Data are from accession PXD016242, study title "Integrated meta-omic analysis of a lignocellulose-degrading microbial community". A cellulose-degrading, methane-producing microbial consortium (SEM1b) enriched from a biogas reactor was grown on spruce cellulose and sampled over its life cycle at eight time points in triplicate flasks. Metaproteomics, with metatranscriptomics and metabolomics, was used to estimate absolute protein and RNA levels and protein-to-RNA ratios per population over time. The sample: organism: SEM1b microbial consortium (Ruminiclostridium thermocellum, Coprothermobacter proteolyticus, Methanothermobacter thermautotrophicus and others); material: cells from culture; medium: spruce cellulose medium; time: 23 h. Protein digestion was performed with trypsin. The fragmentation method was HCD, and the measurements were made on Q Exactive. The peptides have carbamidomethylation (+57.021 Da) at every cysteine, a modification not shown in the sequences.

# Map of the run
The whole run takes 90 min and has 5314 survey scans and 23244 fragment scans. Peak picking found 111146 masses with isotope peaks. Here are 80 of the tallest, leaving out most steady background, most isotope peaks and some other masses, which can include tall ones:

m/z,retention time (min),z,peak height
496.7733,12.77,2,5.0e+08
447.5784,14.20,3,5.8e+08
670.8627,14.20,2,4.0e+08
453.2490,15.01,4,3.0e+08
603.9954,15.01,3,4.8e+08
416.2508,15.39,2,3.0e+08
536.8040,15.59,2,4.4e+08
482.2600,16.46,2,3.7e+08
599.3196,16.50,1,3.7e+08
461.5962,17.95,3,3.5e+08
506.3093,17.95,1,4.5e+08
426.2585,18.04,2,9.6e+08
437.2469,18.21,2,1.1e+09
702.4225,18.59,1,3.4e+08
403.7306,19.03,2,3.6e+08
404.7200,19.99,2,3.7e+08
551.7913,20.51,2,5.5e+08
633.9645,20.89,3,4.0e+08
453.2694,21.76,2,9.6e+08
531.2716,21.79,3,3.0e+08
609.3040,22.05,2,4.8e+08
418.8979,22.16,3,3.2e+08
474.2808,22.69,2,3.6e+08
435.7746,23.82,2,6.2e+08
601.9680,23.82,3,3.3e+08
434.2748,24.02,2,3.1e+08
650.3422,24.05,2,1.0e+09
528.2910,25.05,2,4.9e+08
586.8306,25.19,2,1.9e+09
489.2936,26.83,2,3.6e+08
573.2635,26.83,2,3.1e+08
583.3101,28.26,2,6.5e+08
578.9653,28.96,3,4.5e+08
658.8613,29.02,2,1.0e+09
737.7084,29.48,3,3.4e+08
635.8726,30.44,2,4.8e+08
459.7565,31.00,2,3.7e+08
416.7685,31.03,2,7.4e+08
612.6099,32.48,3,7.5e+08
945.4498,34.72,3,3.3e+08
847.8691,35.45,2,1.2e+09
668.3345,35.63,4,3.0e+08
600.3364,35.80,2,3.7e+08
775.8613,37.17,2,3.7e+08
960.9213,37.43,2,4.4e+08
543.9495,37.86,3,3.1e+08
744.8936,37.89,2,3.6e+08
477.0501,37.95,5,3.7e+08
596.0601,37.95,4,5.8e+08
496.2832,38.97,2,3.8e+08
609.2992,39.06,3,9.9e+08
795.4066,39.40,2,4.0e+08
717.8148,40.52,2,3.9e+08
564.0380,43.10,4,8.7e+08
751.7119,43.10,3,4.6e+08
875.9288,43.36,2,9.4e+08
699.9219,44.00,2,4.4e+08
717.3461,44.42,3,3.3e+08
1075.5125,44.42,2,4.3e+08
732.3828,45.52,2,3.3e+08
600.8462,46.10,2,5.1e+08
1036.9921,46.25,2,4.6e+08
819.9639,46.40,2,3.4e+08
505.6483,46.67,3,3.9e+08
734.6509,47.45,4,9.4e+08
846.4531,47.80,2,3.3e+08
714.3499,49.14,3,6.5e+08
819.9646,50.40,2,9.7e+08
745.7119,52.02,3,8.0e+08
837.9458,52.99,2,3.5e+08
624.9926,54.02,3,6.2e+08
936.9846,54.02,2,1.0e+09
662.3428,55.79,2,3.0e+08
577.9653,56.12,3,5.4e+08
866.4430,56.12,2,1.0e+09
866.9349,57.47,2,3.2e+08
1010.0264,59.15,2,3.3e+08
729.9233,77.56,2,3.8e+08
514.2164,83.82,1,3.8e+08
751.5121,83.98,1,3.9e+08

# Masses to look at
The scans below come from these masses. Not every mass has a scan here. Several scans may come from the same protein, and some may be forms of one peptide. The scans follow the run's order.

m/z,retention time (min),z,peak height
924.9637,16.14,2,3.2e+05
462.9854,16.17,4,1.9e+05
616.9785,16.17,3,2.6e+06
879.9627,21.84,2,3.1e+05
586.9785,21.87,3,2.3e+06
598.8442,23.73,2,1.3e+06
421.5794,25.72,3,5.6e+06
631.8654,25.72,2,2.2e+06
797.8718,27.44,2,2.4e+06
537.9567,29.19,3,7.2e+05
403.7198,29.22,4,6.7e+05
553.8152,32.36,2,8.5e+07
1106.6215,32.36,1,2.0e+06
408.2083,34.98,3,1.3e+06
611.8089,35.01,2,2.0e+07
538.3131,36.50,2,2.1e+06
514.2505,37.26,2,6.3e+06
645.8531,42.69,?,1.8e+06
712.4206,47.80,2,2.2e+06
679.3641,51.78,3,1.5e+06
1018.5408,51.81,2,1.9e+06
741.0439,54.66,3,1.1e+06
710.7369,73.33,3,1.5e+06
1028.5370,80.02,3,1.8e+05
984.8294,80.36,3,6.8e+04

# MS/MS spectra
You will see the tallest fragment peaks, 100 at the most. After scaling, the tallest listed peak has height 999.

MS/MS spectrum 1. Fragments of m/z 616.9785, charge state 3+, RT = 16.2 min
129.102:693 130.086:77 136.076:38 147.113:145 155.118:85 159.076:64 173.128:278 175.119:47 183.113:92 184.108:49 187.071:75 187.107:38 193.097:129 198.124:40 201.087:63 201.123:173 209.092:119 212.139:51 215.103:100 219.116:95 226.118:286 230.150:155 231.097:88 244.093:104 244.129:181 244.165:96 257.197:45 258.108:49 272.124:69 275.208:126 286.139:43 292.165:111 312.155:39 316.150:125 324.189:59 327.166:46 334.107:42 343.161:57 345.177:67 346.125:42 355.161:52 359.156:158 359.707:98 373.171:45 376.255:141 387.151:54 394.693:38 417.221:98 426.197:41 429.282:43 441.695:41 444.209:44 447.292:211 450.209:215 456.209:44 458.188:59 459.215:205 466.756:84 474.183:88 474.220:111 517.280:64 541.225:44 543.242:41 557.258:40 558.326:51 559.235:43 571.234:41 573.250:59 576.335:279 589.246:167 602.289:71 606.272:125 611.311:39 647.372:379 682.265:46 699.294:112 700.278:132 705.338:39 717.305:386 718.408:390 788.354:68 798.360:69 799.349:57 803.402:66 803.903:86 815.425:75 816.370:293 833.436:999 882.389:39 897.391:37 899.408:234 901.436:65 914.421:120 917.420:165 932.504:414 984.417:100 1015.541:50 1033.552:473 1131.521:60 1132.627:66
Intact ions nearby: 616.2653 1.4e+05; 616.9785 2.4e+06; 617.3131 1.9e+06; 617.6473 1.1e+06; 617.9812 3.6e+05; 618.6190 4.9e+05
Peak identities: {"147.113": "y_1+", "275.208": "y_2+", "376.255": "y_3+", "447.292": "y_4+", "576.335": "y_5+", "647.372": "y_6+", "324.189": "y_6++", "718.408": "y_7+", "359.707": "y_7++", "833.436": "y_8+", "417.221": "y_8++", "932.504": "y_9+", "466.756": "y_9++", "1033.552": "y_10+", "517.280": "y_10++", "1132.627": "y_11+", "803.402": "y_15++", "244.129": "b_2+", "345.177": "b_3+", "474.220": "b_4+", "589.246": "b_5+", "717.305": "b_6+", "359.156": "b_6++", "816.370": "b_7+", "917.420": "b_8+", "459.215": "b_8++", "1131.521": "b_10+", "129.102": "y_1-H2O+", "130.086": "y_1-NH3+", "257.197": "y_2-H2O+", "429.282": "y_4-H2O+", "558.326": "y_5-H2O+", "815.425": "y_8-H2O+", "1015.541": "y_10-H2O+", "226.118": "b_2-H2O+", "327.166": "b_3-H2O+", "456.209": "b_4-H2O+", "571.234": "b_5-H2O+", "699.294": "b_6-H2O+", "700.278": "b_6-NH3+", "798.360": "b_7-H2O+", "799.349": "b_7-NH3+", "899.408": "b_8-H2O+", "450.209": "b_8-H2O++", "557.258": "b_10-H2O++", "159.076": "int(DA-CO)", "173.128": "int(VT-CO)", "183.113": "int(VT-H2O)", "187.071": "int(DA)", "187.107": "int(VD-CO)", "201.087": "int(AE)", "201.123": "int(VT)", "212.139": "int(KT-H2O)", "215.103": "int(VD)", "230.150": "int(KT)", "231.097": "int(TE)", "244.093": "int(DQ)", "258.108": "int(DAA)", "272.124": "int(AAE)", "286.139": "int(VDA)", "316.150": "int(TVD)", "343.161": "int(DQV)", "346.125": "int(TED)", "373.171": "int(AEAT)", "387.151": "int(DAAE)", "444.209": "int(DQVT)", "474.183": "int(TEDQ)", "803.903": "y_15++ isotope"}
What it could be:
- DKTEDQVTVDAAEATKK, confident
From: Isocitrate dehydrogenase [NADP] (icd, L7VQD5, Thermoclostridium stercorarium)

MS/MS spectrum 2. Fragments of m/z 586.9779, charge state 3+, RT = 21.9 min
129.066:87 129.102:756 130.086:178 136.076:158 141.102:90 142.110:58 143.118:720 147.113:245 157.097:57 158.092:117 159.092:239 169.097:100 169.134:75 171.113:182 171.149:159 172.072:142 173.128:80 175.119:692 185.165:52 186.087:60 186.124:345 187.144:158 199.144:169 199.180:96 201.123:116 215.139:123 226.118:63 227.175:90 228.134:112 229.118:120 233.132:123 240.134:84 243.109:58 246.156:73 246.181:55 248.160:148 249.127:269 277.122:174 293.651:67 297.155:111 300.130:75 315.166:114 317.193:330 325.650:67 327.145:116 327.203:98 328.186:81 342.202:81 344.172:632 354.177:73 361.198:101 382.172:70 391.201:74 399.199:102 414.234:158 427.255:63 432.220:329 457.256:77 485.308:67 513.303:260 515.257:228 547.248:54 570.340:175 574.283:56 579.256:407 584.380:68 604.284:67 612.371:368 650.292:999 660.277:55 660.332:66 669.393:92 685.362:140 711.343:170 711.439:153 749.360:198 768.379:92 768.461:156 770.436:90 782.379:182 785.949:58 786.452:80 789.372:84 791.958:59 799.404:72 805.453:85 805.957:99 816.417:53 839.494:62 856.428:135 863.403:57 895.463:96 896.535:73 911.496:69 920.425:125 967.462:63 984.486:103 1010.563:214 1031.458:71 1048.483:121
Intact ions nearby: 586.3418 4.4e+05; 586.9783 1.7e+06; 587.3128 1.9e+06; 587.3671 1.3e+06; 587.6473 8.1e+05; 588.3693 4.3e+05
Peak identities: {"175.119": "y_1+", "246.156": "y_2+", "317.193": "y_3+", "432.220": "y_4+", "579.256": "y_5+", "650.292": "y_6+", "325.650": "y_6++", "749.360": "y_7+", "863.403": "y_8+", "920.425": "y_9+", "1048.483": "y_11+", "574.283": "y_12++", "186.124": "b_2+", "315.166": "b_3+", "414.234": "b_4+", "513.303": "b_5+", "612.371": "b_6+", "711.439": "b_7+", "768.461": "b_8+", "839.494": "b_9+", "1010.563": "b_11+", "158.092": "y_1-NH3+", "515.257": "y_5-CH4SO+", "293.651": "y_6-CH4SO++", "685.362": "y_7-CH4SO+", "799.404": "y_8-CH4SO+", "856.428": "y_9-CH4SO+", "984.486": "y_11-CH4SO+", "1031.458": "y_11-NH3+", "169.097": "b_2-NH3+", "297.155": "b_3-H2O+", "485.308": "a_5+", "584.380": "a_6+", "186.087": "int(GAG)", "228.134": "int(VGA)", "243.109": "int(AGN)", "300.130": "int(GAGN)", "327.203": "int(VVGA)", "328.186": "int(EVV)", "427.255": "int(EVVV)"}
What it could be:
- GKEVVVVGAGNVAM(ox)DAAR, confident
From: Glutamate synthase (NADPH), homotetrameric (gltA, B5Y9V0, Coprothermobacter proteolyticus)

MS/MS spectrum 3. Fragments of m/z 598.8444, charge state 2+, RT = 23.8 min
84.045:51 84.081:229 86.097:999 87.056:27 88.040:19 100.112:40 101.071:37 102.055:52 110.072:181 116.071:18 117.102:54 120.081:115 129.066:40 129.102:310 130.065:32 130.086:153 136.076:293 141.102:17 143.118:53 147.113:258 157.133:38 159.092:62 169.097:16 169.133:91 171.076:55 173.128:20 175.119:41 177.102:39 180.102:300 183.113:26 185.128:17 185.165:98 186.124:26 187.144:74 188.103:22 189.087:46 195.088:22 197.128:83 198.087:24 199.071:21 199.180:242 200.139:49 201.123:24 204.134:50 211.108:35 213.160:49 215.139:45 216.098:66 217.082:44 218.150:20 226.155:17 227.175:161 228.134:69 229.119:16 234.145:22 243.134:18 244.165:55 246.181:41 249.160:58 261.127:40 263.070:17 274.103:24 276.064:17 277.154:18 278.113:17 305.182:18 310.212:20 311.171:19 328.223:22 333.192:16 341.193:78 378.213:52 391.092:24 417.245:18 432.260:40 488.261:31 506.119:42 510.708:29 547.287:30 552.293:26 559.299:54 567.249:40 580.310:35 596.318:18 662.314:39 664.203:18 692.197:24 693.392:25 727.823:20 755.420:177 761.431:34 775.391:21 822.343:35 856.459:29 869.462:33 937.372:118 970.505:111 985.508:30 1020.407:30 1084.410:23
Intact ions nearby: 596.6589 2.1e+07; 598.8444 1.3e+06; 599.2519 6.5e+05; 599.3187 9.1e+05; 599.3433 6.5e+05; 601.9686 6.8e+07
Peak identities: {"147.113": "y_1+", "204.134": "y_2+", "341.193": "y_3+", "488.261": "y_4+", "559.299": "y_5+", "755.420": "y_7+", "378.213": "y_7++", "869.462": "y_8+", "970.505": "y_9+", "227.175": "b_2+", "328.223": "b_3+", "129.102": "y_1-H2O+", "130.086": "y_1-NH3+", "186.124": "y_2-H2O+", "310.212": "b_3-H2O+", "199.180": "a_2+", "169.133": "int(PV-CO)", "187.144": "int(LT-CO)", "188.103": "int(TN-CO)", "195.088": "int(HG)", "197.128": "int(PV)", "198.087": "int(TN-H2O)", "215.139": "int(LT)", "216.098": "int(TN)", "311.171": "int(NPV)", "552.293": "int(PVAFH)", "84.081": "imm(K-NH3)", "86.097": "imm(L/I)", "87.056": "imm(N)", "110.072": "imm(H)", "120.081": "imm(F)"}
What it could be:
- LLTNPVAFHGK, confident
From: Glutamate synthase (NADPH), homotetrameric (gltA, B5Y9V0, Coprothermobacter proteolyticus)

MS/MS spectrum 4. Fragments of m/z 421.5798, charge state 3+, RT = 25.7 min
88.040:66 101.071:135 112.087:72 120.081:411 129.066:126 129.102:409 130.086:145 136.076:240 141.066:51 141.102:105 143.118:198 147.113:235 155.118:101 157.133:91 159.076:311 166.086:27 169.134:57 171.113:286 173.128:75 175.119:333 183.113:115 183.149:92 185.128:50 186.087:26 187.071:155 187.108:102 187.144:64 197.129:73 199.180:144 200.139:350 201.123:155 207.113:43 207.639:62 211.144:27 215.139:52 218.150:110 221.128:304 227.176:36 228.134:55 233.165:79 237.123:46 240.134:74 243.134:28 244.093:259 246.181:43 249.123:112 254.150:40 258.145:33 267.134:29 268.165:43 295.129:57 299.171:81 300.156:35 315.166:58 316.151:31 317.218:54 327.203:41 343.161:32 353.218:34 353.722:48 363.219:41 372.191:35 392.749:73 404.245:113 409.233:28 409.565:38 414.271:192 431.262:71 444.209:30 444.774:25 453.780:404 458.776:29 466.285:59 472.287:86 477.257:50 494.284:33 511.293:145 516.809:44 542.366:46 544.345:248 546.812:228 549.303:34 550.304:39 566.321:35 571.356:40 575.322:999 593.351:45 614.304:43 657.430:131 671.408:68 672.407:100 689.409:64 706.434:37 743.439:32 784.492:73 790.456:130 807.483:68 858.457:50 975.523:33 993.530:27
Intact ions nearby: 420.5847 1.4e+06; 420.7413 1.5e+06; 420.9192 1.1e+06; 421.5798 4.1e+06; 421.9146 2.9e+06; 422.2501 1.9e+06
Peak identities: {"175.119": "y_1+", "494.284": "y_3+", "593.351": "y_4+", "706.434": "y_5+", "353.722": "y_5++", "807.483": "y_6+", "404.245": "y_6++", "453.780": "y_7++", "511.293": "y_8++", "546.812": "y_9++", "575.322": "y_10++", "171.113": "b_2+", "477.257": "y_3-NH3+", "689.409": "y_5-NH3+", "790.456": "y_6-NH3+", "444.774": "y_7-H2O++", "566.321": "y_10-H2O++", "143.118": "a_2+", "244.093": "int(GAN(deam))", "316.151": "int(N(deam)VT)", "343.161": "int(GAN(deam)V)", "112.087": "imm(R-NH3)", "136.076": "imm(Y)"}
What it could be:
- LGAN(deam)VTIVYRR, confident
From: Glutamate synthase (NADPH), homotetrameric (gltA, B5Y9V0, Coprothermobacter proteolyticus)

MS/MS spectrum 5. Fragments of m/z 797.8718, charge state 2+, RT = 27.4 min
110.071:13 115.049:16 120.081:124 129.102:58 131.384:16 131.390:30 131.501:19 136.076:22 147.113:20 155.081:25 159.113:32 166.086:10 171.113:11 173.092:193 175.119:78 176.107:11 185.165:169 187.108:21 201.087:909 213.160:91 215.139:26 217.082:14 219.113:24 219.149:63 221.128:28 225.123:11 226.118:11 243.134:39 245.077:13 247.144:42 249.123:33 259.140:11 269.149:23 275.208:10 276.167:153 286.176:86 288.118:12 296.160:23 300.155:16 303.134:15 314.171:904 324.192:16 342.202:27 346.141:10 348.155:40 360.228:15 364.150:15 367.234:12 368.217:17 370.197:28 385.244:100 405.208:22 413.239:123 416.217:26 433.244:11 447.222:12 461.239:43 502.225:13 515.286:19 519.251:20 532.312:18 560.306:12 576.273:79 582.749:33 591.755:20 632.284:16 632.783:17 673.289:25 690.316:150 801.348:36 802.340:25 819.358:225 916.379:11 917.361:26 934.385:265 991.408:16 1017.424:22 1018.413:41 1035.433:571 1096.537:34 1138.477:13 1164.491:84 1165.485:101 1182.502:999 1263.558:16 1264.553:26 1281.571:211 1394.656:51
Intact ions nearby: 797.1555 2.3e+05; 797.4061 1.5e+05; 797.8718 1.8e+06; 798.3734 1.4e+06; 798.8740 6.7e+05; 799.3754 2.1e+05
Peak identities: {"175.119": "y_1+", "276.167": "y_2+", "405.208": "y_3+", "519.251": "y_4+", "576.273": "y_5+", "690.316": "y_6+", "819.358": "y_7+", "934.385": "y_8+", "1035.433": "y_9+", "1182.502": "y_10+", "591.755": "y_10++", "1281.571": "y_11+", "1394.656": "y_12+", "201.087": "b_2+", "314.171": "b_3+", "413.239": "b_4+", "560.306": "b_5+", "259.140": "y_2-NH3+", "502.225": "y_4-NH3+", "673.289": "y_6-NH3+", "801.348": "y_7-H2O+", "916.379": "y_8-H2O+", "917.361": "y_8-NH3+", "1017.424": "y_9-H2O+", "1018.413": "y_9-NH3+", "1164.491": "y_10-H2O+", "1165.485": "y_10-NH3+", "582.749": "y_10-H2O++", "1263.558": "y_11-H2O+", "1264.553": "y_11-NH3+", "632.284": "y_11-H2O++", "296.160": "b_3-H2O+", "173.092": "a_2+", "286.176": "a_3+", "385.244": "a_4+", "532.312": "a_5+", "185.165": "int(LV-CO)", "213.160": "int(LV)", "215.139": "int(EL-CO)", "217.082": "int(TD)", "219.149": "int(VF-CO)", "221.128": "int(FT-CO)", "225.123": "int(EL-H2O)", "243.134": "int(EL)", "245.077": "int(DE)", "247.144": "int(VF)", "249.123": "int(FT)", "324.192": "int(ELV-H2O)", "342.202": "int(ELV)", "346.141": "int(FTD-H2O)", "360.228": "int(LVF)", "364.150": "int(FTD)", "120.081": "imm(F)", "632.783": "y_11-H2O++ isotope"}
What it could be:
- AELVFTDENGNETR, confident
From: Isocitrate dehydrogenase [NADP] (icd, L7VQD5, Thermoclostridium stercorarium)

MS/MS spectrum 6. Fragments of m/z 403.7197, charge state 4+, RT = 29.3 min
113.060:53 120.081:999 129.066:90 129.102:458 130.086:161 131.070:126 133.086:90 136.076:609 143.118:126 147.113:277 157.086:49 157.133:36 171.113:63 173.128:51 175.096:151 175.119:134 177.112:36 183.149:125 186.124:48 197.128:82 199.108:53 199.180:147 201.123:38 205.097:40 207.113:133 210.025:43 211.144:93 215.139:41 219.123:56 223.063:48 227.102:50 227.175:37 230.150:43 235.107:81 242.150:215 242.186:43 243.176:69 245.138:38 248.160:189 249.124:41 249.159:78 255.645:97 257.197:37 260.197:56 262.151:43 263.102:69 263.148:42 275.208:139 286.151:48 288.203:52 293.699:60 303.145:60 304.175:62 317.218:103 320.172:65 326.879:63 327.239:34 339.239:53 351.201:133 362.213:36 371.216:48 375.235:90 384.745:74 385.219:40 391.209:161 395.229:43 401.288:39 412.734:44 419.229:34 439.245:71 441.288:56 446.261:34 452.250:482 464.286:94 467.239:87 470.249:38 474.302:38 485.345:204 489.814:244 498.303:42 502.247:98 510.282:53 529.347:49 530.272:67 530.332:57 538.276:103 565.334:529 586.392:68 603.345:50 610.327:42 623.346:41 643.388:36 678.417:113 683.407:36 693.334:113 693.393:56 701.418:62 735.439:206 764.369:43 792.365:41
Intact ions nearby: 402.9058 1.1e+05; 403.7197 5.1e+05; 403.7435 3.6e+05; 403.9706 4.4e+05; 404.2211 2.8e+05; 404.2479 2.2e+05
Peak identities: {"147.113": "y_1+", "275.208": "y_2+", "485.345": "y_4+", "243.176": "y_4++", "586.392": "y_5+", "293.699": "y_5++", "701.418": "y_6+", "235.107": "b_2+", "391.209": "b_3+", "538.276": "b_4+", "764.369": "b_6+", "129.102": "y_1-H2O+", "130.086": "y_1-NH3+", "257.197": "y_2-H2O+", "683.407": "y_6-H2O+", "207.113": "a_2+", "510.282": "a_4+", "339.239": "int(PIK)", "467.239": "int(YRF)", "530.272": "int(RFPE)", "120.081": "imm(F)", "136.076": "imm(Y)"}
What it could be:
- AYRFPEFDTPIKK, confident
From: Glutamate synthase (NADPH), homotetrameric (gltA, B5Y9V0, Coprothermobacter proteolyticus)

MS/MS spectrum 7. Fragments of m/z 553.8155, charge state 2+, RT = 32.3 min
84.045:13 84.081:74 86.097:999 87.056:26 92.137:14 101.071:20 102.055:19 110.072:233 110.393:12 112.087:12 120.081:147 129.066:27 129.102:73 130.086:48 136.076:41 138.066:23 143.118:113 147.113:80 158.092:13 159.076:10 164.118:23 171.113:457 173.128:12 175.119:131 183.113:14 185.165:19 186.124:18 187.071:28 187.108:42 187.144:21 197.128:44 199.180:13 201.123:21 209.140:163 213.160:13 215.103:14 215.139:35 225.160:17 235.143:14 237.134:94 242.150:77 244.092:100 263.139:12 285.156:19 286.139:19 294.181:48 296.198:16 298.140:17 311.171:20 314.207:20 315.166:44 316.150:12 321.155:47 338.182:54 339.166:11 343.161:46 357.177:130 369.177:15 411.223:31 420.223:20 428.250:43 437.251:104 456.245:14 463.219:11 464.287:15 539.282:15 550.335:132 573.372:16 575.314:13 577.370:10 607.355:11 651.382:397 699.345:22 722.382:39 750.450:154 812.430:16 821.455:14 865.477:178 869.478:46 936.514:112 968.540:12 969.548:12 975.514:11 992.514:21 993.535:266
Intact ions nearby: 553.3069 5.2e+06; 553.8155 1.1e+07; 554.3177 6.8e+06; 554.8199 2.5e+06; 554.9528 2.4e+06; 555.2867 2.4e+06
Against scan 4, this peptide measures about 156.10 Da lighter. Recurring here: scan 4's b_2+ and y_1+. Moved by the same mass: that scan's y_3+ to 338.182 (y_2+ here), y_4+ to 437.251 (y_3+ here), y_5+ to 550.335 (y_4+ here), y_6+ to 651.382 (y_5+ here).
Peak identities: {"175.119": "y_1+", "338.182": "y_2+", "437.251": "y_3+", "550.335": "y_4+", "651.382": "y_5+", "750.450": "y_6+", "865.477": "y_7+", "936.514": "y_8+", "993.535": "y_9+", "171.113": "b_2+", "242.150": "b_3+", "357.177": "b_4+", "456.245": "b_5+", "158.092": "y_1-NH3+", "321.155": "y_2-NH3+", "420.223": "y_3-NH3+", "339.166": "b_4-H2O+", "539.282": "b_6-H2O+", "143.118": "a_2+", "428.250": "a_5+", "101.071": "int(GA-CO)", "129.066": "int(GA)", "159.076": "int(AN(deam)-CO)", "173.128": "int(VT-CO)", "183.113": "int(VT-H2O)", "185.165": "int(IV-CO)", "187.071": "int(AN(deam))", "187.108": "int(N(deam)V-CO)", "187.144": "int(TI-CO)", "197.128": "int(TI-H2O)", "201.123": "int(VT)", "213.160": "int(IV)", "215.103": "int(N(deam)V)", "215.139": "int(TI)", "235.143": "int(VY-CO)", "244.092": "int(GAN(deam))", "263.139": "int(VY)", "286.139": "int(AN(deam)V)", "296.198": "int(VTI-H2O)", "298.140": "int(N(deam)VT-H2O)", "314.207": "int(VTI)", "316.150": "int(N(deam)VT)", "343.161": "int(GAN(deam)V)", "86.097": "imm(L/I)", "112.087": "imm(R-NH3)", "136.076": "imm(Y)"}
What it could be:
- LGAN(deam)VTIVYR, confident
From: Glutamate synthase (NADPH), homotetrameric (gltA, B5Y9V0, Coprothermobacter proteolyticus)

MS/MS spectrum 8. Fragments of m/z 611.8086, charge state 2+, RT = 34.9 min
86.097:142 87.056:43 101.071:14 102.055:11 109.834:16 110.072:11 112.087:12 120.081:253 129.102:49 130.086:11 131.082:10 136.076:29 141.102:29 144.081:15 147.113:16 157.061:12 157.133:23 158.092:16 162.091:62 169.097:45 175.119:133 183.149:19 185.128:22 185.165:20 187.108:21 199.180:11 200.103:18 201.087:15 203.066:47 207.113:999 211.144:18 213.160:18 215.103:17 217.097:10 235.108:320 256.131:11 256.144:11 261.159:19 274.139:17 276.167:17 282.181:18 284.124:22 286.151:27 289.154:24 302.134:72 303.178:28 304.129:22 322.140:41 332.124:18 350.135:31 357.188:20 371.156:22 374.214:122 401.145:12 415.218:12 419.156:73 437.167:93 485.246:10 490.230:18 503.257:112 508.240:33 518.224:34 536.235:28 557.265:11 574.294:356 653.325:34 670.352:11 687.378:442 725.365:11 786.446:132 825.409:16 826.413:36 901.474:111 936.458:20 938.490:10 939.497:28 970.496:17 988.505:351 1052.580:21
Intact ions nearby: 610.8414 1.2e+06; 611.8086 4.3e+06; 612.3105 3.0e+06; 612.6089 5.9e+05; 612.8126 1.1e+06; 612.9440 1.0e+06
Peak identities: {"175.119": "y_1+", "303.178": "y_2+", "374.214": "y_3+", "503.257": "y_4+", "574.294": "y_5+", "687.378": "y_6+", "786.446": "y_7+", "901.474": "y_8+", "988.505": "y_9+", "235.108": "b_2+", "322.140": "b_3+", "437.167": "b_4+", "536.235": "b_5+", "158.092": "y_1-NH3+", "286.151": "y_2-NH3+", "357.188": "y_3-NH3+", "485.246": "y_4-H2O+", "557.265": "y_5-NH3+", "670.352": "y_6-NH3+", "970.496": "y_9-H2O+", "217.097": "b_2-H2O+", "304.129": "b_3-H2O+", "419.156": "b_4-H2O+", "518.224": "b_5-H2O+", "207.113": "a_2+", "508.240": "a_5+", "157.133": "int(LA-CO)", "185.128": "int(LA)", "185.165": "int(VL-CO)", "187.108": "int(DV-CO)", "200.103": "int(AQ)", "201.087": "int(AE)", "203.066": "int(SD)", "213.160": "int(VL)", "215.103": "int(DV)", "284.124": "int(SDV-H2O)", "302.134": "int(SDV)", "332.124": "int(FSD-H2O)", "350.135": "int(FSD)", "415.218": "int(SDVL)", "86.097": "imm(L/I)", "101.071": "imm(Q)", "102.055": "imm(E)", "112.087": "imm(R-NH3)", "120.081": "imm(F)"}
What it could be:
- SFSDVLAEAQR, confident
From: Homoserine dehydrogenase (Cthe_0290, A3DC50, Acetivibrio thermocellus)

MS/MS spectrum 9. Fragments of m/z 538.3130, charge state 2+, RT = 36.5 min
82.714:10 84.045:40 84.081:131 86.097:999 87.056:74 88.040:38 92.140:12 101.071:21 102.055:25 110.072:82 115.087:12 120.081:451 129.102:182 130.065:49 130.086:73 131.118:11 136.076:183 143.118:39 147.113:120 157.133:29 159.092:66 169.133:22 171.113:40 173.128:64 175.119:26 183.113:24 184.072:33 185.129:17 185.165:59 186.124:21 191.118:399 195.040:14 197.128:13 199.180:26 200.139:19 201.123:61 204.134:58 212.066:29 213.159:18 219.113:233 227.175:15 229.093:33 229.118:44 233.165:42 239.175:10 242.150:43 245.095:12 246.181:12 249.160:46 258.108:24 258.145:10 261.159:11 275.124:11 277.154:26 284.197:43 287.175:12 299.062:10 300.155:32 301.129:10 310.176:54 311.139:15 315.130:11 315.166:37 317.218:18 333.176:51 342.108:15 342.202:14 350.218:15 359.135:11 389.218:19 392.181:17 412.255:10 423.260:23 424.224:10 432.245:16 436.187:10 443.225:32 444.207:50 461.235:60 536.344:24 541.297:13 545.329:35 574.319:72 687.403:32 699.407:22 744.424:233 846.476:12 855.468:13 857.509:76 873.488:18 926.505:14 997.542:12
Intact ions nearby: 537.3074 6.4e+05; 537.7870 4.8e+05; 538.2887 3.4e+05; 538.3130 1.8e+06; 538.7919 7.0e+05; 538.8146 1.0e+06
Peak identities: {"147.113": "y_1+", "204.134": "y_2+", "333.176": "y_3+", "461.235": "y_4+", "574.319": "y_5+", "687.403": "y_6+", "744.424": "y_7+", "857.509": "y_8+", "219.113": "b_2+", "389.218": "b_4+", "129.102": "y_1-H2O+", "130.086": "y_1-NH3+", "186.124": "y_2-H2O+", "315.166": "y_3-H2O+", "443.225": "y_4-H2O+", "444.207": "y_4-NH3+", "855.468": "b_8-NH3+", "191.118": "a_2+", "143.118": "int(IG-CO)", "171.113": "int(IG)", "199.180": "int(LI-CO)", "227.175": "int(LI)", "233.165": "int(FI-CO)", "242.150": "int(IQ)", "258.108": "int(QE)", "261.159": "int(FI)", "284.197": "int(IGL)", "315.130": "int(QEG)", "412.255": "int(GLIQ)", "84.045": "imm(E-H2O)", "84.081": "imm(K-NH3)", "86.097": "imm(L/I)", "101.071": "imm(Q)", "102.055": "imm(E)", "120.081": "imm(F)"}
What it could be:
- AFIGLIQEGK, confident
From: Glutamate synthase (NADPH), homotetrameric (gltA, B5Y9V0, Coprothermobacter proteolyticus)

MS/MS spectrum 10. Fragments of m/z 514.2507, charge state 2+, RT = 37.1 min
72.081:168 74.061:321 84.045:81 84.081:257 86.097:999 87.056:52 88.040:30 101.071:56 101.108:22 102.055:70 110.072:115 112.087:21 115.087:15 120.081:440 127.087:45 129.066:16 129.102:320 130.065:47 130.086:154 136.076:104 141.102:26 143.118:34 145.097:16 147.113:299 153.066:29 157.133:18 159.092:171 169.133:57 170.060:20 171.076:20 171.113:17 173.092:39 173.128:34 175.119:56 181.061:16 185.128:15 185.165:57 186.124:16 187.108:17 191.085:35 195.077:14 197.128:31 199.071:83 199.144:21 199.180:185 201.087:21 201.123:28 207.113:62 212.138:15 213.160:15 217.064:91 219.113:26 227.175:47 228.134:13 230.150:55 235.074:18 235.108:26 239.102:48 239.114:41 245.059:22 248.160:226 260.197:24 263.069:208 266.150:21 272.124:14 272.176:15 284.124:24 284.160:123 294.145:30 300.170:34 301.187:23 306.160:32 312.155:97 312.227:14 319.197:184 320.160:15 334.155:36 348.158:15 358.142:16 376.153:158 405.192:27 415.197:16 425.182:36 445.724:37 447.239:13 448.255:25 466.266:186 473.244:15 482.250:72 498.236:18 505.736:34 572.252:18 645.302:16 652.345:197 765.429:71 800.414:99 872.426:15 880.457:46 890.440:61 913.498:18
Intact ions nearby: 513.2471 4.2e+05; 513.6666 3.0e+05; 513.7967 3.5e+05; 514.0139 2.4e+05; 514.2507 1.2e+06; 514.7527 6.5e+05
Peak identities: {"147.113": "y_1+", "248.160": "y_2+", "319.197": "y_3+", "466.266": "y_4+", "652.345": "y_5+", "765.429": "y_6+", "880.457": "y_7+", "263.069": "b_2+", "376.153": "b_3+", "129.102": "y_1-H2O+", "130.086": "y_1-NH3+", "230.150": "y_2-H2O+", "301.187": "y_3-H2O+", "448.255": "y_4-H2O+", "199.071": "b_2-CH4SO+", "245.059": "b_2-H2O+", "312.155": "b_3-CH4SO+", "358.142": "b_3-H2O+", "498.236": "b_4-CH4SO+", "645.302": "b_5-CH4SO+", "235.074": "a_2+", "348.158": "a_3+", "482.250": "parent-CH4SO++", "505.736": "parent-NH3++", "145.097": "int(AT-CO)", "173.092": "int(AT)", "219.113": "int(FA)", "272.176": "int(LW-CO)", "300.170": "int(LW)", "306.160": "int(WF-CO)", "320.160": "int(FAT)", "334.155": "int(WF)", "405.192": "int(WFA)", "415.197": "int(DLW)", "447.239": "int(LWF)", "74.061": "imm(T)", "84.081": "imm(K-NH3)", "86.097": "imm(L/I)", "88.040": "imm(D)", "101.108": "imm(K)", "120.081": "imm(F)", "159.092": "imm(W)"}
What it could be:
- M(ox)DLWFATK, confident
From: Isocitrate dehydrogenase [NADP] (icd, L7VQD5, Thermoclostridium stercorarium)

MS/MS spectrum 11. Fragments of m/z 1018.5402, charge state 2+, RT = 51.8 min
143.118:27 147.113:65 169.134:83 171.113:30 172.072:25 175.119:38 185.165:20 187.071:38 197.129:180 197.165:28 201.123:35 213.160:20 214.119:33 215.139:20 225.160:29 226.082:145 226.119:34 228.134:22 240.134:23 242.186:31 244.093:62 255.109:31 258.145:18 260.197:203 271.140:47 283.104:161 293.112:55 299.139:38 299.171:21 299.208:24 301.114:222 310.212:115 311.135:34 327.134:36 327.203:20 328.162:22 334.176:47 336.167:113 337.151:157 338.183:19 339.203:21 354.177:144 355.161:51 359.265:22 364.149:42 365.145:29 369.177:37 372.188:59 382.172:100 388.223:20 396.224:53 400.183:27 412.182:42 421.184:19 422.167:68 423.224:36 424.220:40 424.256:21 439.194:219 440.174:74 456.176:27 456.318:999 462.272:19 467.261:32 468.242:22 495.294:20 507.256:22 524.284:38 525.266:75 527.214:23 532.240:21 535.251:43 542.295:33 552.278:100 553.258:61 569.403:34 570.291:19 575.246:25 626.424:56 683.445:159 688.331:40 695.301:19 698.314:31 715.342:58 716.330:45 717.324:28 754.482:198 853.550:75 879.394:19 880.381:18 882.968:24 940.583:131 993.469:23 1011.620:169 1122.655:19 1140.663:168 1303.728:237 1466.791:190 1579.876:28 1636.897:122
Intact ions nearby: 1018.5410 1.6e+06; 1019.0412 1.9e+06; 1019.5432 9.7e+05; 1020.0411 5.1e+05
Peak identities: {"147.113": "y_1+", "260.197": "y_2+", "359.265": "y_3+", "456.318": "y_4+", "569.403": "y_5+", "626.424": "y_6+", "683.445": "y_7+", "754.482": "y_8+", "853.550": "y_9+", "940.583": "y_10+", "1011.620": "y_11+", "1140.663": "y_12+", "1303.728": "y_13+", "1466.791": "y_14+", "1579.876": "y_15+", "1636.897": "y_16+", "244.093": "b_2+", "301.114": "b_3+", "400.183": "b_4+", "570.291": "b_6+", "242.186": "y_2-H2O+", "1122.655": "y_12-H2O+", "226.082": "b_2-H2O+", "283.104": "b_3-H2O+", "382.172": "b_4-H2O+", "439.194": "b_5-H2O+", "440.174": "b_5-NH3+", "552.278": "b_6-H2O+", "553.258": "b_6-NH3+", "715.342": "b_7-H2O+", "716.330": "b_7-NH3+", "879.394": "b_8-NH3+", "372.188": "a_4+", "542.295": "a_6+", "143.118": "int(GL-CO)", "169.134": "int(PV-CO)", "171.113": "int(GL)", "172.072": "int(NG)", "185.165": "int(VI-CO)", "197.129": "int(PV)", "213.160": "int(VI)", "214.119": "int(GVG)", "228.134": "int(VAG)", "240.134": "int(ASV-H2O)", "258.145": "int(ASV)", "271.140": "int(NGV)", "293.112": "int(YE)", "299.139": "int(YY-CO)", "299.171": "int(AGGI)", "310.212": "int(IPV)", "327.134": "int(YY)", "327.203": "int(GVGL)", "328.162": "int(NGVG)", "334.176": "int(GLY)", "364.149": "int(YEA)", "456.176": "int(YYE)", "527.214": "int(YYEA)"}
What it could be:
- ENGVGLYYEASVAGGIPVIK, confident
From: Homoserine dehydrogenase (Cthe_0290, A3DC50, Acetivibrio thermocellus)

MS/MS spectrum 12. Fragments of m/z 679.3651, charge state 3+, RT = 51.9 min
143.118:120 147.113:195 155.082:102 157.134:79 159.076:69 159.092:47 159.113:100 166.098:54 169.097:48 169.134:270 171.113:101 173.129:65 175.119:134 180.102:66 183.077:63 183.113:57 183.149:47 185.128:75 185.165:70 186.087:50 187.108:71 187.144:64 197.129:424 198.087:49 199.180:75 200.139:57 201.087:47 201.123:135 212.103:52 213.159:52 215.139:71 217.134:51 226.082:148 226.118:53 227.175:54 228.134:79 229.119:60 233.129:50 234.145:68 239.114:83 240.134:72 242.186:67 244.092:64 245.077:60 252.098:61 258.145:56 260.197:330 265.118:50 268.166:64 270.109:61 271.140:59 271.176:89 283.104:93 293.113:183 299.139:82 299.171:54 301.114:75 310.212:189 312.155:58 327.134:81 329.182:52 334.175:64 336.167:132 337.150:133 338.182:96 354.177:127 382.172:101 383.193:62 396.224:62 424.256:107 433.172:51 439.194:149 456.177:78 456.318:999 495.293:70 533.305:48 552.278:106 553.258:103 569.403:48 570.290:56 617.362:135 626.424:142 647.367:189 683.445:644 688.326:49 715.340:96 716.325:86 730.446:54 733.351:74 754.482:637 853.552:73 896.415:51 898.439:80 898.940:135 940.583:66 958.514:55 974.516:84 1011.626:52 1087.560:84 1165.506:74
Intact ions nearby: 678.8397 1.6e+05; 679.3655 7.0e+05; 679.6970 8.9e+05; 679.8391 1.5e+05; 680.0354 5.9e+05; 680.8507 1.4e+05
The same neutral mass as scan 11, at another charge and at about the same time. Shared peaks include scan 11's y_4+, y_5+, y_6+, y_7+, y_8+, y_9+, y_10+ and y_11+.
Peak identities: {"147.113": "y_1+", "260.197": "y_2+", "456.318": "y_4+", "569.403": "y_5+", "626.424": "y_6+", "683.445": "y_7+", "754.482": "y_8+", "853.552": "y_9+", "940.583": "y_10+", "1011.626": "y_11+", "244.092": "b_2+", "301.114": "b_3+", "570.290": "b_6+", "733.351": "b_7+", "896.415": "b_8+", "242.186": "y_2-H2O+", "226.082": "b_2-H2O+", "283.104": "b_3-H2O+", "382.172": "b_4-H2O+", "439.194": "b_5-H2O+", "552.278": "b_6-H2O+", "553.258": "b_6-NH3+", "715.340": "b_7-H2O+", "716.325": "b_7-NH3+", "1165.506": "b_11-H2O+", "143.118": "int(GL-CO)", "159.076": "int(AS)", "159.113": "int(SV-CO)", "169.097": "int(SV-H2O)", "169.134": "int(PV-CO)", "171.113": "int(GL)", "183.077": "int(EA-H2O)", "185.165": "int(VI-CO)", "186.087": "int(AGG)", "187.108": "int(SV)", "197.129": "int(PV)", "201.087": "int(EA)", "213.159": "int(VI)", "228.134": "int(VAG)", "240.134": "int(ASV-H2O)", "258.145": "int(ASV)", "265.118": "int(YE-CO)", "268.166": "int(GIP)", "271.140": "int(NGV)", "293.113": "int(YE)", "299.139": "int(YY-CO)", "299.171": "int(AGGI)", "310.212": "int(IPV)", "327.134": "int(YY)", "329.182": "int(ASVA)", "334.175": "int(GLY)", "456.177": "int(YYE)"}
What it could be:
- ENGVGLYYEASVAGGIPVIK, confident
From: Homoserine dehydrogenase (Cthe_0290, A3DC50, Acetivibrio thermocellus)

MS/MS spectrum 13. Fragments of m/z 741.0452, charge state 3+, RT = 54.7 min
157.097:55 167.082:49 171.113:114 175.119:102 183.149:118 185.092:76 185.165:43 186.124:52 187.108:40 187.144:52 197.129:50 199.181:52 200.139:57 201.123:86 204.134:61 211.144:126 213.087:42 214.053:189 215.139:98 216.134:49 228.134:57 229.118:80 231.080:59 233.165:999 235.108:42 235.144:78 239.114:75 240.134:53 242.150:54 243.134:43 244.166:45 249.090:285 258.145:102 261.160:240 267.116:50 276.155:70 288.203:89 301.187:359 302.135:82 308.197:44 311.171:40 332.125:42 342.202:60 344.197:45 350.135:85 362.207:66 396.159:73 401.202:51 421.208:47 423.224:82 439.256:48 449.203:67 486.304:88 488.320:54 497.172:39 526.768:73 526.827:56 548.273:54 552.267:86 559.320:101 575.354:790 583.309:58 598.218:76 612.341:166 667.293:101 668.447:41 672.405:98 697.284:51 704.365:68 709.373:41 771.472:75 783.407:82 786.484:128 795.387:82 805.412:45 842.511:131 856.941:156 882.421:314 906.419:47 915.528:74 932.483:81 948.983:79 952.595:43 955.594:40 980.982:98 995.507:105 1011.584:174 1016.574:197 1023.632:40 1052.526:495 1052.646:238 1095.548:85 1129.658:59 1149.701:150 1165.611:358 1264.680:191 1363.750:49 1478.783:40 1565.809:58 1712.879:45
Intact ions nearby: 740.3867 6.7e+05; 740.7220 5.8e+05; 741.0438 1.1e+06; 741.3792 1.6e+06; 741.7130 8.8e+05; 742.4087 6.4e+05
Peak identities: {"276.155": "y_2+", "423.224": "y_3+", "552.267": "y_4+", "667.293": "y_5+", "795.387": "y_6+", "882.421": "y_7+", "995.507": "y_8+", "1052.526": "y_9+", "526.768": "y_9++", "1165.611": "y_10+", "583.309": "y_10++", "1264.680": "y_11+", "1363.750": "y_12+", "1478.783": "y_13+", "1565.809": "y_14+", "783.407": "y_14++", "1712.879": "y_15+", "856.941": "y_15++", "980.982": "y_17++", "261.160": "b_2+", "362.207": "b_3+", "258.145": "y_2-H2O+", "948.983": "y_17-CH4SO++", "344.197": "b_3-H2O+", "233.165": "a_2+", "302.135": "int(SDV)", "332.125": "int(FSD-H2O)", "350.135": "int(FSD)", "396.159": "int(TM(ox)F)", "401.202": "int(SDVV)", "449.203": "int(FSDV)", "497.172": "int(M(ox)FSD)"}
What it could be:
- FITM(ox)FSDVVLGISKDEFEK, confident
From: Pyruvate, phosphate dikinase (ppdK, B5Y7V7, Coprothermobacter proteolyticus)

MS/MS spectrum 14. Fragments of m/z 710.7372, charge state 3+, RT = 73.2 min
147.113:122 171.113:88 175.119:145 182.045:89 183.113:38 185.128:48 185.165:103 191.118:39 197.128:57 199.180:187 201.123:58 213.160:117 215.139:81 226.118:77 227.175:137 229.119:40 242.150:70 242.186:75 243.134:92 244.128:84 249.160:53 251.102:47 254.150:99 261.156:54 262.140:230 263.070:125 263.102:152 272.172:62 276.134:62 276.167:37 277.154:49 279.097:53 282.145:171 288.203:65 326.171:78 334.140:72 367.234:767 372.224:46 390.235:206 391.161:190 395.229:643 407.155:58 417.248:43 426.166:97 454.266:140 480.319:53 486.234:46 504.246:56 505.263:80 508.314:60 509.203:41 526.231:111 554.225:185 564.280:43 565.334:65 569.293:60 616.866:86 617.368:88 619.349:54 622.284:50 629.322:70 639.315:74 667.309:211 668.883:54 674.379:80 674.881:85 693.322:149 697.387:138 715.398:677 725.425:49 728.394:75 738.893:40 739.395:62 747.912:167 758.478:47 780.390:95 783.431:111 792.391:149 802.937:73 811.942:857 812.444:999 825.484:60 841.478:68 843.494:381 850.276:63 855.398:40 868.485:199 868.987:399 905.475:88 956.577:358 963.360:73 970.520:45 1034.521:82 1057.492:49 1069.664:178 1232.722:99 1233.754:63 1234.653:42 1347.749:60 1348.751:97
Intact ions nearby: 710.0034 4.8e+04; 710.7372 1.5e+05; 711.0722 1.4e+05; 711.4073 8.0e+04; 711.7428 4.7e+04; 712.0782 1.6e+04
Peak identities: {"147.113": "y_1+", "262.140": "y_2+", "390.235": "y_3+", "505.263": "y_4+", "715.398": "y_6+", "843.494": "y_7+", "956.577": "y_8+", "1069.664": "y_9+", "1232.722": "y_10+", "616.866": "y_10++", "1347.749": "y_11+", "674.379": "y_11++", "747.912": "y_12++", "811.942": "y_14++", "868.485": "y_15++", "282.145": "b_3+", "395.229": "b_4+", "508.314": "b_5+", "565.334": "b_6+", "244.128": "y_2-H2O+", "372.224": "y_3-H2O+", "697.387": "y_6-H2O+", "825.484": "y_7-H2O+", "739.395": "y_12-NH3++", "802.937": "y_14-H2O++", "619.349": "b_7-NH3+", "254.150": "a_3+", "367.234": "a_4+", "480.319": "a_5+", "171.113": "int(GL)", "199.180": "int(LL-CO)", "201.123": "int(LD-CO)", "227.175": "int(LL)", "229.119": "int(LD)", "242.150": "int(LGA)", "242.186": "int(LK)", "249.160": "int(YI-CO)", "251.102": "int(DY-CO)", "263.102": "int(FD)", "276.134": "int(GAF)", "277.154": "int(YI)", "279.097": "int(DY)", "326.171": "int(PLD)", "334.140": "int(AFD)", "391.161": "int(GAFD)", "426.166": "int(FDY)", "454.266": "int(KPLD)", "569.293": "int(PLDKD)", "617.368": "y_10++ isotope", "674.881": "y_11++ isotope", "812.444": "y_14++ isotope", "868.987": "y_15++ isotope", "1348.751": "y_11+ isotope"}
What it could be:
- (pyro)-QGLLLGAFDYILKPLDKDK, confident
From: Stage 0 sporulation protein A homolog (Cthe_3164, A3DK80, Acetivibrio thermocellus)

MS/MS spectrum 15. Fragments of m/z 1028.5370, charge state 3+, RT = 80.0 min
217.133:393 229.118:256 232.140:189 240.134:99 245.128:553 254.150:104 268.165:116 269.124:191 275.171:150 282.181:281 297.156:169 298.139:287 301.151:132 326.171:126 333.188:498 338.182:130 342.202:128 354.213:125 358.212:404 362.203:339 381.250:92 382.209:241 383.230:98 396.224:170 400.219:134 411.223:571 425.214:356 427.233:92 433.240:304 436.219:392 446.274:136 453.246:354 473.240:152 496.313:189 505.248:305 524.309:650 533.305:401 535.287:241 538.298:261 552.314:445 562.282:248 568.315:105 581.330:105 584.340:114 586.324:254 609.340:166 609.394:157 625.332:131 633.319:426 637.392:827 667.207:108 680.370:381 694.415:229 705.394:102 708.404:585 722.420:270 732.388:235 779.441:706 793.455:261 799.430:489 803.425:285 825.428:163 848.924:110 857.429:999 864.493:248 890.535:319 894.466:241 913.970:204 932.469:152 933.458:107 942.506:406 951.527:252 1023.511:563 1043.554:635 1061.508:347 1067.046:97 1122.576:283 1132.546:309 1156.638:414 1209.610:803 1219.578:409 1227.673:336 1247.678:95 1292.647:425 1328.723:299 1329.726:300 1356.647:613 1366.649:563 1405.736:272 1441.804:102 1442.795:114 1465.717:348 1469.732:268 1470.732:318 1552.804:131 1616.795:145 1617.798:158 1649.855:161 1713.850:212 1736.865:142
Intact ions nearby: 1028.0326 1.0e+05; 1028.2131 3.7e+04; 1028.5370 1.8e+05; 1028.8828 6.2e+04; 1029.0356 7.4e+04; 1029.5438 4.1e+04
Peak identities: {"275.171": "y_3+", "362.203": "y_4+", "433.240": "y_5+", "562.282": "y_6+", "633.319": "y_7+", "732.388": "y_8+", "803.425": "y_9+", "932.469": "y_10+", "1061.508": "y_11+", "1132.546": "y_12+", "1219.578": "y_13+", "1366.649": "y_14+", "1465.717": "y_15+", "1736.865": "y_18+", "269.124": "b_3+", "382.209": "b_4+", "453.246": "b_5+", "552.314": "b_6+", "609.340": "b_7+", "722.420": "b_8+", "793.455": "b_9+", "864.493": "b_10+", "951.527": "b_11+", "1247.678": "b_15+", "436.219": "b_5-NH3+", "535.287": "b_6-NH3+", "705.394": "b_8-NH3+", "1328.723": "b_16-H2O+", "1329.726": "b_16-NH3+", "354.213": "a_4+", "282.181": "int(PIA)", "297.156": "int(PGAA)", "381.250": "int(PIAV)", "396.224": "int(NPIA)"}
What it could be:
- GNPIAVGLAASPGAAVGTLVFSAEEAVAEASAGK isolated at M+1, probable
From: Pyruvate, phosphate dikinase (ppdK, B5Y7V7, Coprothermobacter proteolyticus)

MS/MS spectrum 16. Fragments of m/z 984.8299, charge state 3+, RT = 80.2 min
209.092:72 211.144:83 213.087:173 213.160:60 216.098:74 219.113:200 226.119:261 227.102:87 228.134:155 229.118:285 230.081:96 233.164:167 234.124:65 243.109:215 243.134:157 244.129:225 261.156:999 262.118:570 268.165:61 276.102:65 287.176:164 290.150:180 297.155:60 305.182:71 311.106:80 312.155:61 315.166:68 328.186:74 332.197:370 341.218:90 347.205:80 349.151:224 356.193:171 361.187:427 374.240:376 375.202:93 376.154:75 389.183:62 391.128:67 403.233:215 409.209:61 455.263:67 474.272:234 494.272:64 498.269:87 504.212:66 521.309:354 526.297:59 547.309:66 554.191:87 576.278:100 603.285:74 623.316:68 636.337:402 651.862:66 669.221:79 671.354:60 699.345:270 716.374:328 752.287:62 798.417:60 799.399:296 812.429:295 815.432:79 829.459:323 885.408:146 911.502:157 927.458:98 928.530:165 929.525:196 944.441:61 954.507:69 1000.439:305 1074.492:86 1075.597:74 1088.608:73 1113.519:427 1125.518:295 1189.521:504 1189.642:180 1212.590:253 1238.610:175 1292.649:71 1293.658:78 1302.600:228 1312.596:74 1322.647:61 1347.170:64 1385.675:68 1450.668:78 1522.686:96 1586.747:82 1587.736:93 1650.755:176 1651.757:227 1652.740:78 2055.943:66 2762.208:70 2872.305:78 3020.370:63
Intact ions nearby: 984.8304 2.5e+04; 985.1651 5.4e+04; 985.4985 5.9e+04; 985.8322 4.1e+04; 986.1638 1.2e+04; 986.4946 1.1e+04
Peak identities: {"261.156": "y_2+", "374.240": "y_3+", "521.309": "y_4+", "636.337": "y_5+", "799.399": "y_6+", "927.458": "y_7+", "1074.492": "y_8+", "1189.521": "y_9+", "1302.600": "y_10+", "1650.755": "y_13+", "332.197": "b_3+", "403.233": "b_4+", "474.272": "b_5+", "716.374": "b_7+", "829.459": "b_8+", "928.530": "b_9+", "1075.597": "b_10+", "1189.642": "b_11+", "244.129": "y_2-NH3+", "1125.518": "y_9-CH4SO+", "1238.610": "y_10-CH4SO+", "1385.675": "y_11-CH4SO+", "1586.747": "y_13-CH4SO+", "699.345": "b_7-NH3+", "812.429": "b_8-NH3+", "911.502": "b_9-NH3+", "213.160": "int(LV)", "219.113": "int(AF)", "228.134": "int(NI)", "229.118": "int(ID)", "234.124": "int(FN-CO)", "243.109": "int(NQ)", "262.118": "int(FN)", "276.102": "int(M(ox)Q)", "290.150": "int(AFA)", "297.155": "int(NIS-H2O)", "315.166": "int(NIS)", "341.218": "int(QLV)", "349.151": "int(SNF)", "356.193": "int(NQL)", "361.187": "int(VFN)", "375.202": "int(FNI)", "376.154": "int(IDM(ox))", "391.128": "int(DM(ox)Q)", "455.263": "int(NQLV)", "504.212": "int(IDM(ox)Q)", "554.191": "int(DM(ox)QY)", "1651.757": "y_13+ isotope"}
What it could be:
- IAFAANQLVFNISNFIDM(ox)QYDFINK, confident
From: Stage 0 sporulation protein A homolog (Cthe_3164, A3DK80, Acetivibrio thermocellus)

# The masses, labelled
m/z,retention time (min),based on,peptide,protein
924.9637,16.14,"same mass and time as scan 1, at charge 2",DKTEDQVTVDAAEATKK,icd
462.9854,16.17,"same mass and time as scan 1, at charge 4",DKTEDQVTVDAAEATKK,icd
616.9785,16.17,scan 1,DKTEDQVTVDAAEATKK,icd
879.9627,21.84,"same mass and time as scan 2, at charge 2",GKEVVVVGAGNVAM(ox)DAAR,gltA
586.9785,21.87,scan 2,GKEVVVVGAGNVAM(ox)DAAR,gltA
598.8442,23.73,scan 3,LLTNPVAFHGK,gltA
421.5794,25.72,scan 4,LGAN(deam)VTIVYRR,gltA
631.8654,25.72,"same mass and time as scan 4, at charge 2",LGAN(deam)VTIVYRR,gltA
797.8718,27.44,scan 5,AELVFTDENGNETR,icd
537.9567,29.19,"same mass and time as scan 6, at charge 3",AYRFPEFDTPIKK,gltA
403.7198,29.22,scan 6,AYRFPEFDTPIKK,gltA
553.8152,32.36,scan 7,LGAN(deam)VTIVYR,gltA
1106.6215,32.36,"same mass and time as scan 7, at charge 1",LGAN(deam)VTIVYR,gltA
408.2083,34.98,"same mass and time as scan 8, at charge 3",SFSDVLAEAQR,Homoserine dehydrogenase (A3DC50)
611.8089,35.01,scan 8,SFSDVLAEAQR,Homoserine dehydrogenase (A3DC50)
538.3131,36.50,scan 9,AFIGLIQEGK,gltA
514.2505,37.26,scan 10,M(ox)DLWFATK,icd
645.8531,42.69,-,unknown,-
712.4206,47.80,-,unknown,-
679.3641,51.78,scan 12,ENGVGLYYEASVAGGIPVIK,Homoserine dehydrogenase (A3DC50)
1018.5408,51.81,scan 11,ENGVGLYYEASVAGGIPVIK,Homoserine dehydrogenase (A3DC50)
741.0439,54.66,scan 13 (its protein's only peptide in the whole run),FITM(ox)FSDVVLGISKDEFEK,ppdK (rests on one peptide)
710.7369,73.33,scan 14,(pyro)-QGLLLGAFDYILKPLDKDK,Stage 0 sporulation protein A homolog (A3DK80)
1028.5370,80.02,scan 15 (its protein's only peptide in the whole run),GNPIAVGLAASPGAAVGTLVFSAEEAVAEASAGK isolated at M+1,ppdK (rests on one peptide)
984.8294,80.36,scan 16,IAFAANQLVFNISNFIDM(ox)QYDFINK,Stage 0 sporulation protein A homolog (A3DK80)

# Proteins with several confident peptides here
- Scans 1, 5 and 10: 3 peptides of Isocitrate dehydrogenase [NADP] (icd, L7VQD5, Thermoclostridium stercorarium). These scans cover residues 50-66, 152-165 and 203-210 of its 404 residues.
- Scans 2, 3, 4, 6, 7 and 9: 6 peptides of Glutamate synthase (NADPH), homotetrameric (gltA, B5Y9V0, Coprothermobacter proteolyticus). These scans cover residues 60-69, 263-293, 298-308 and 332-342 of its 456 residues.
- Scans 8, 11 and 12: 2 peptides of Homoserine dehydrogenase (Cthe_0290, A3DC50, Acetivibrio thermocellus). These scans cover residues 121-140 and 175-185 of its 428 residues.
- Scans 13 and 15: 2 peptides of Pyruvate, phosphate dikinase (ppdK, B5Y7V7, Coprothermobacter proteolyticus). These scans cover residues 136-154 and 386-419 of its 888 residues.
- Scans 14 and 16: 2 peptides of Stage 0 sporulation protein A homolog (Cthe_3164, A3DK80, Acetivibrio thermocellus). These scans cover residues 94-112 and 369-393 of its 544 residues.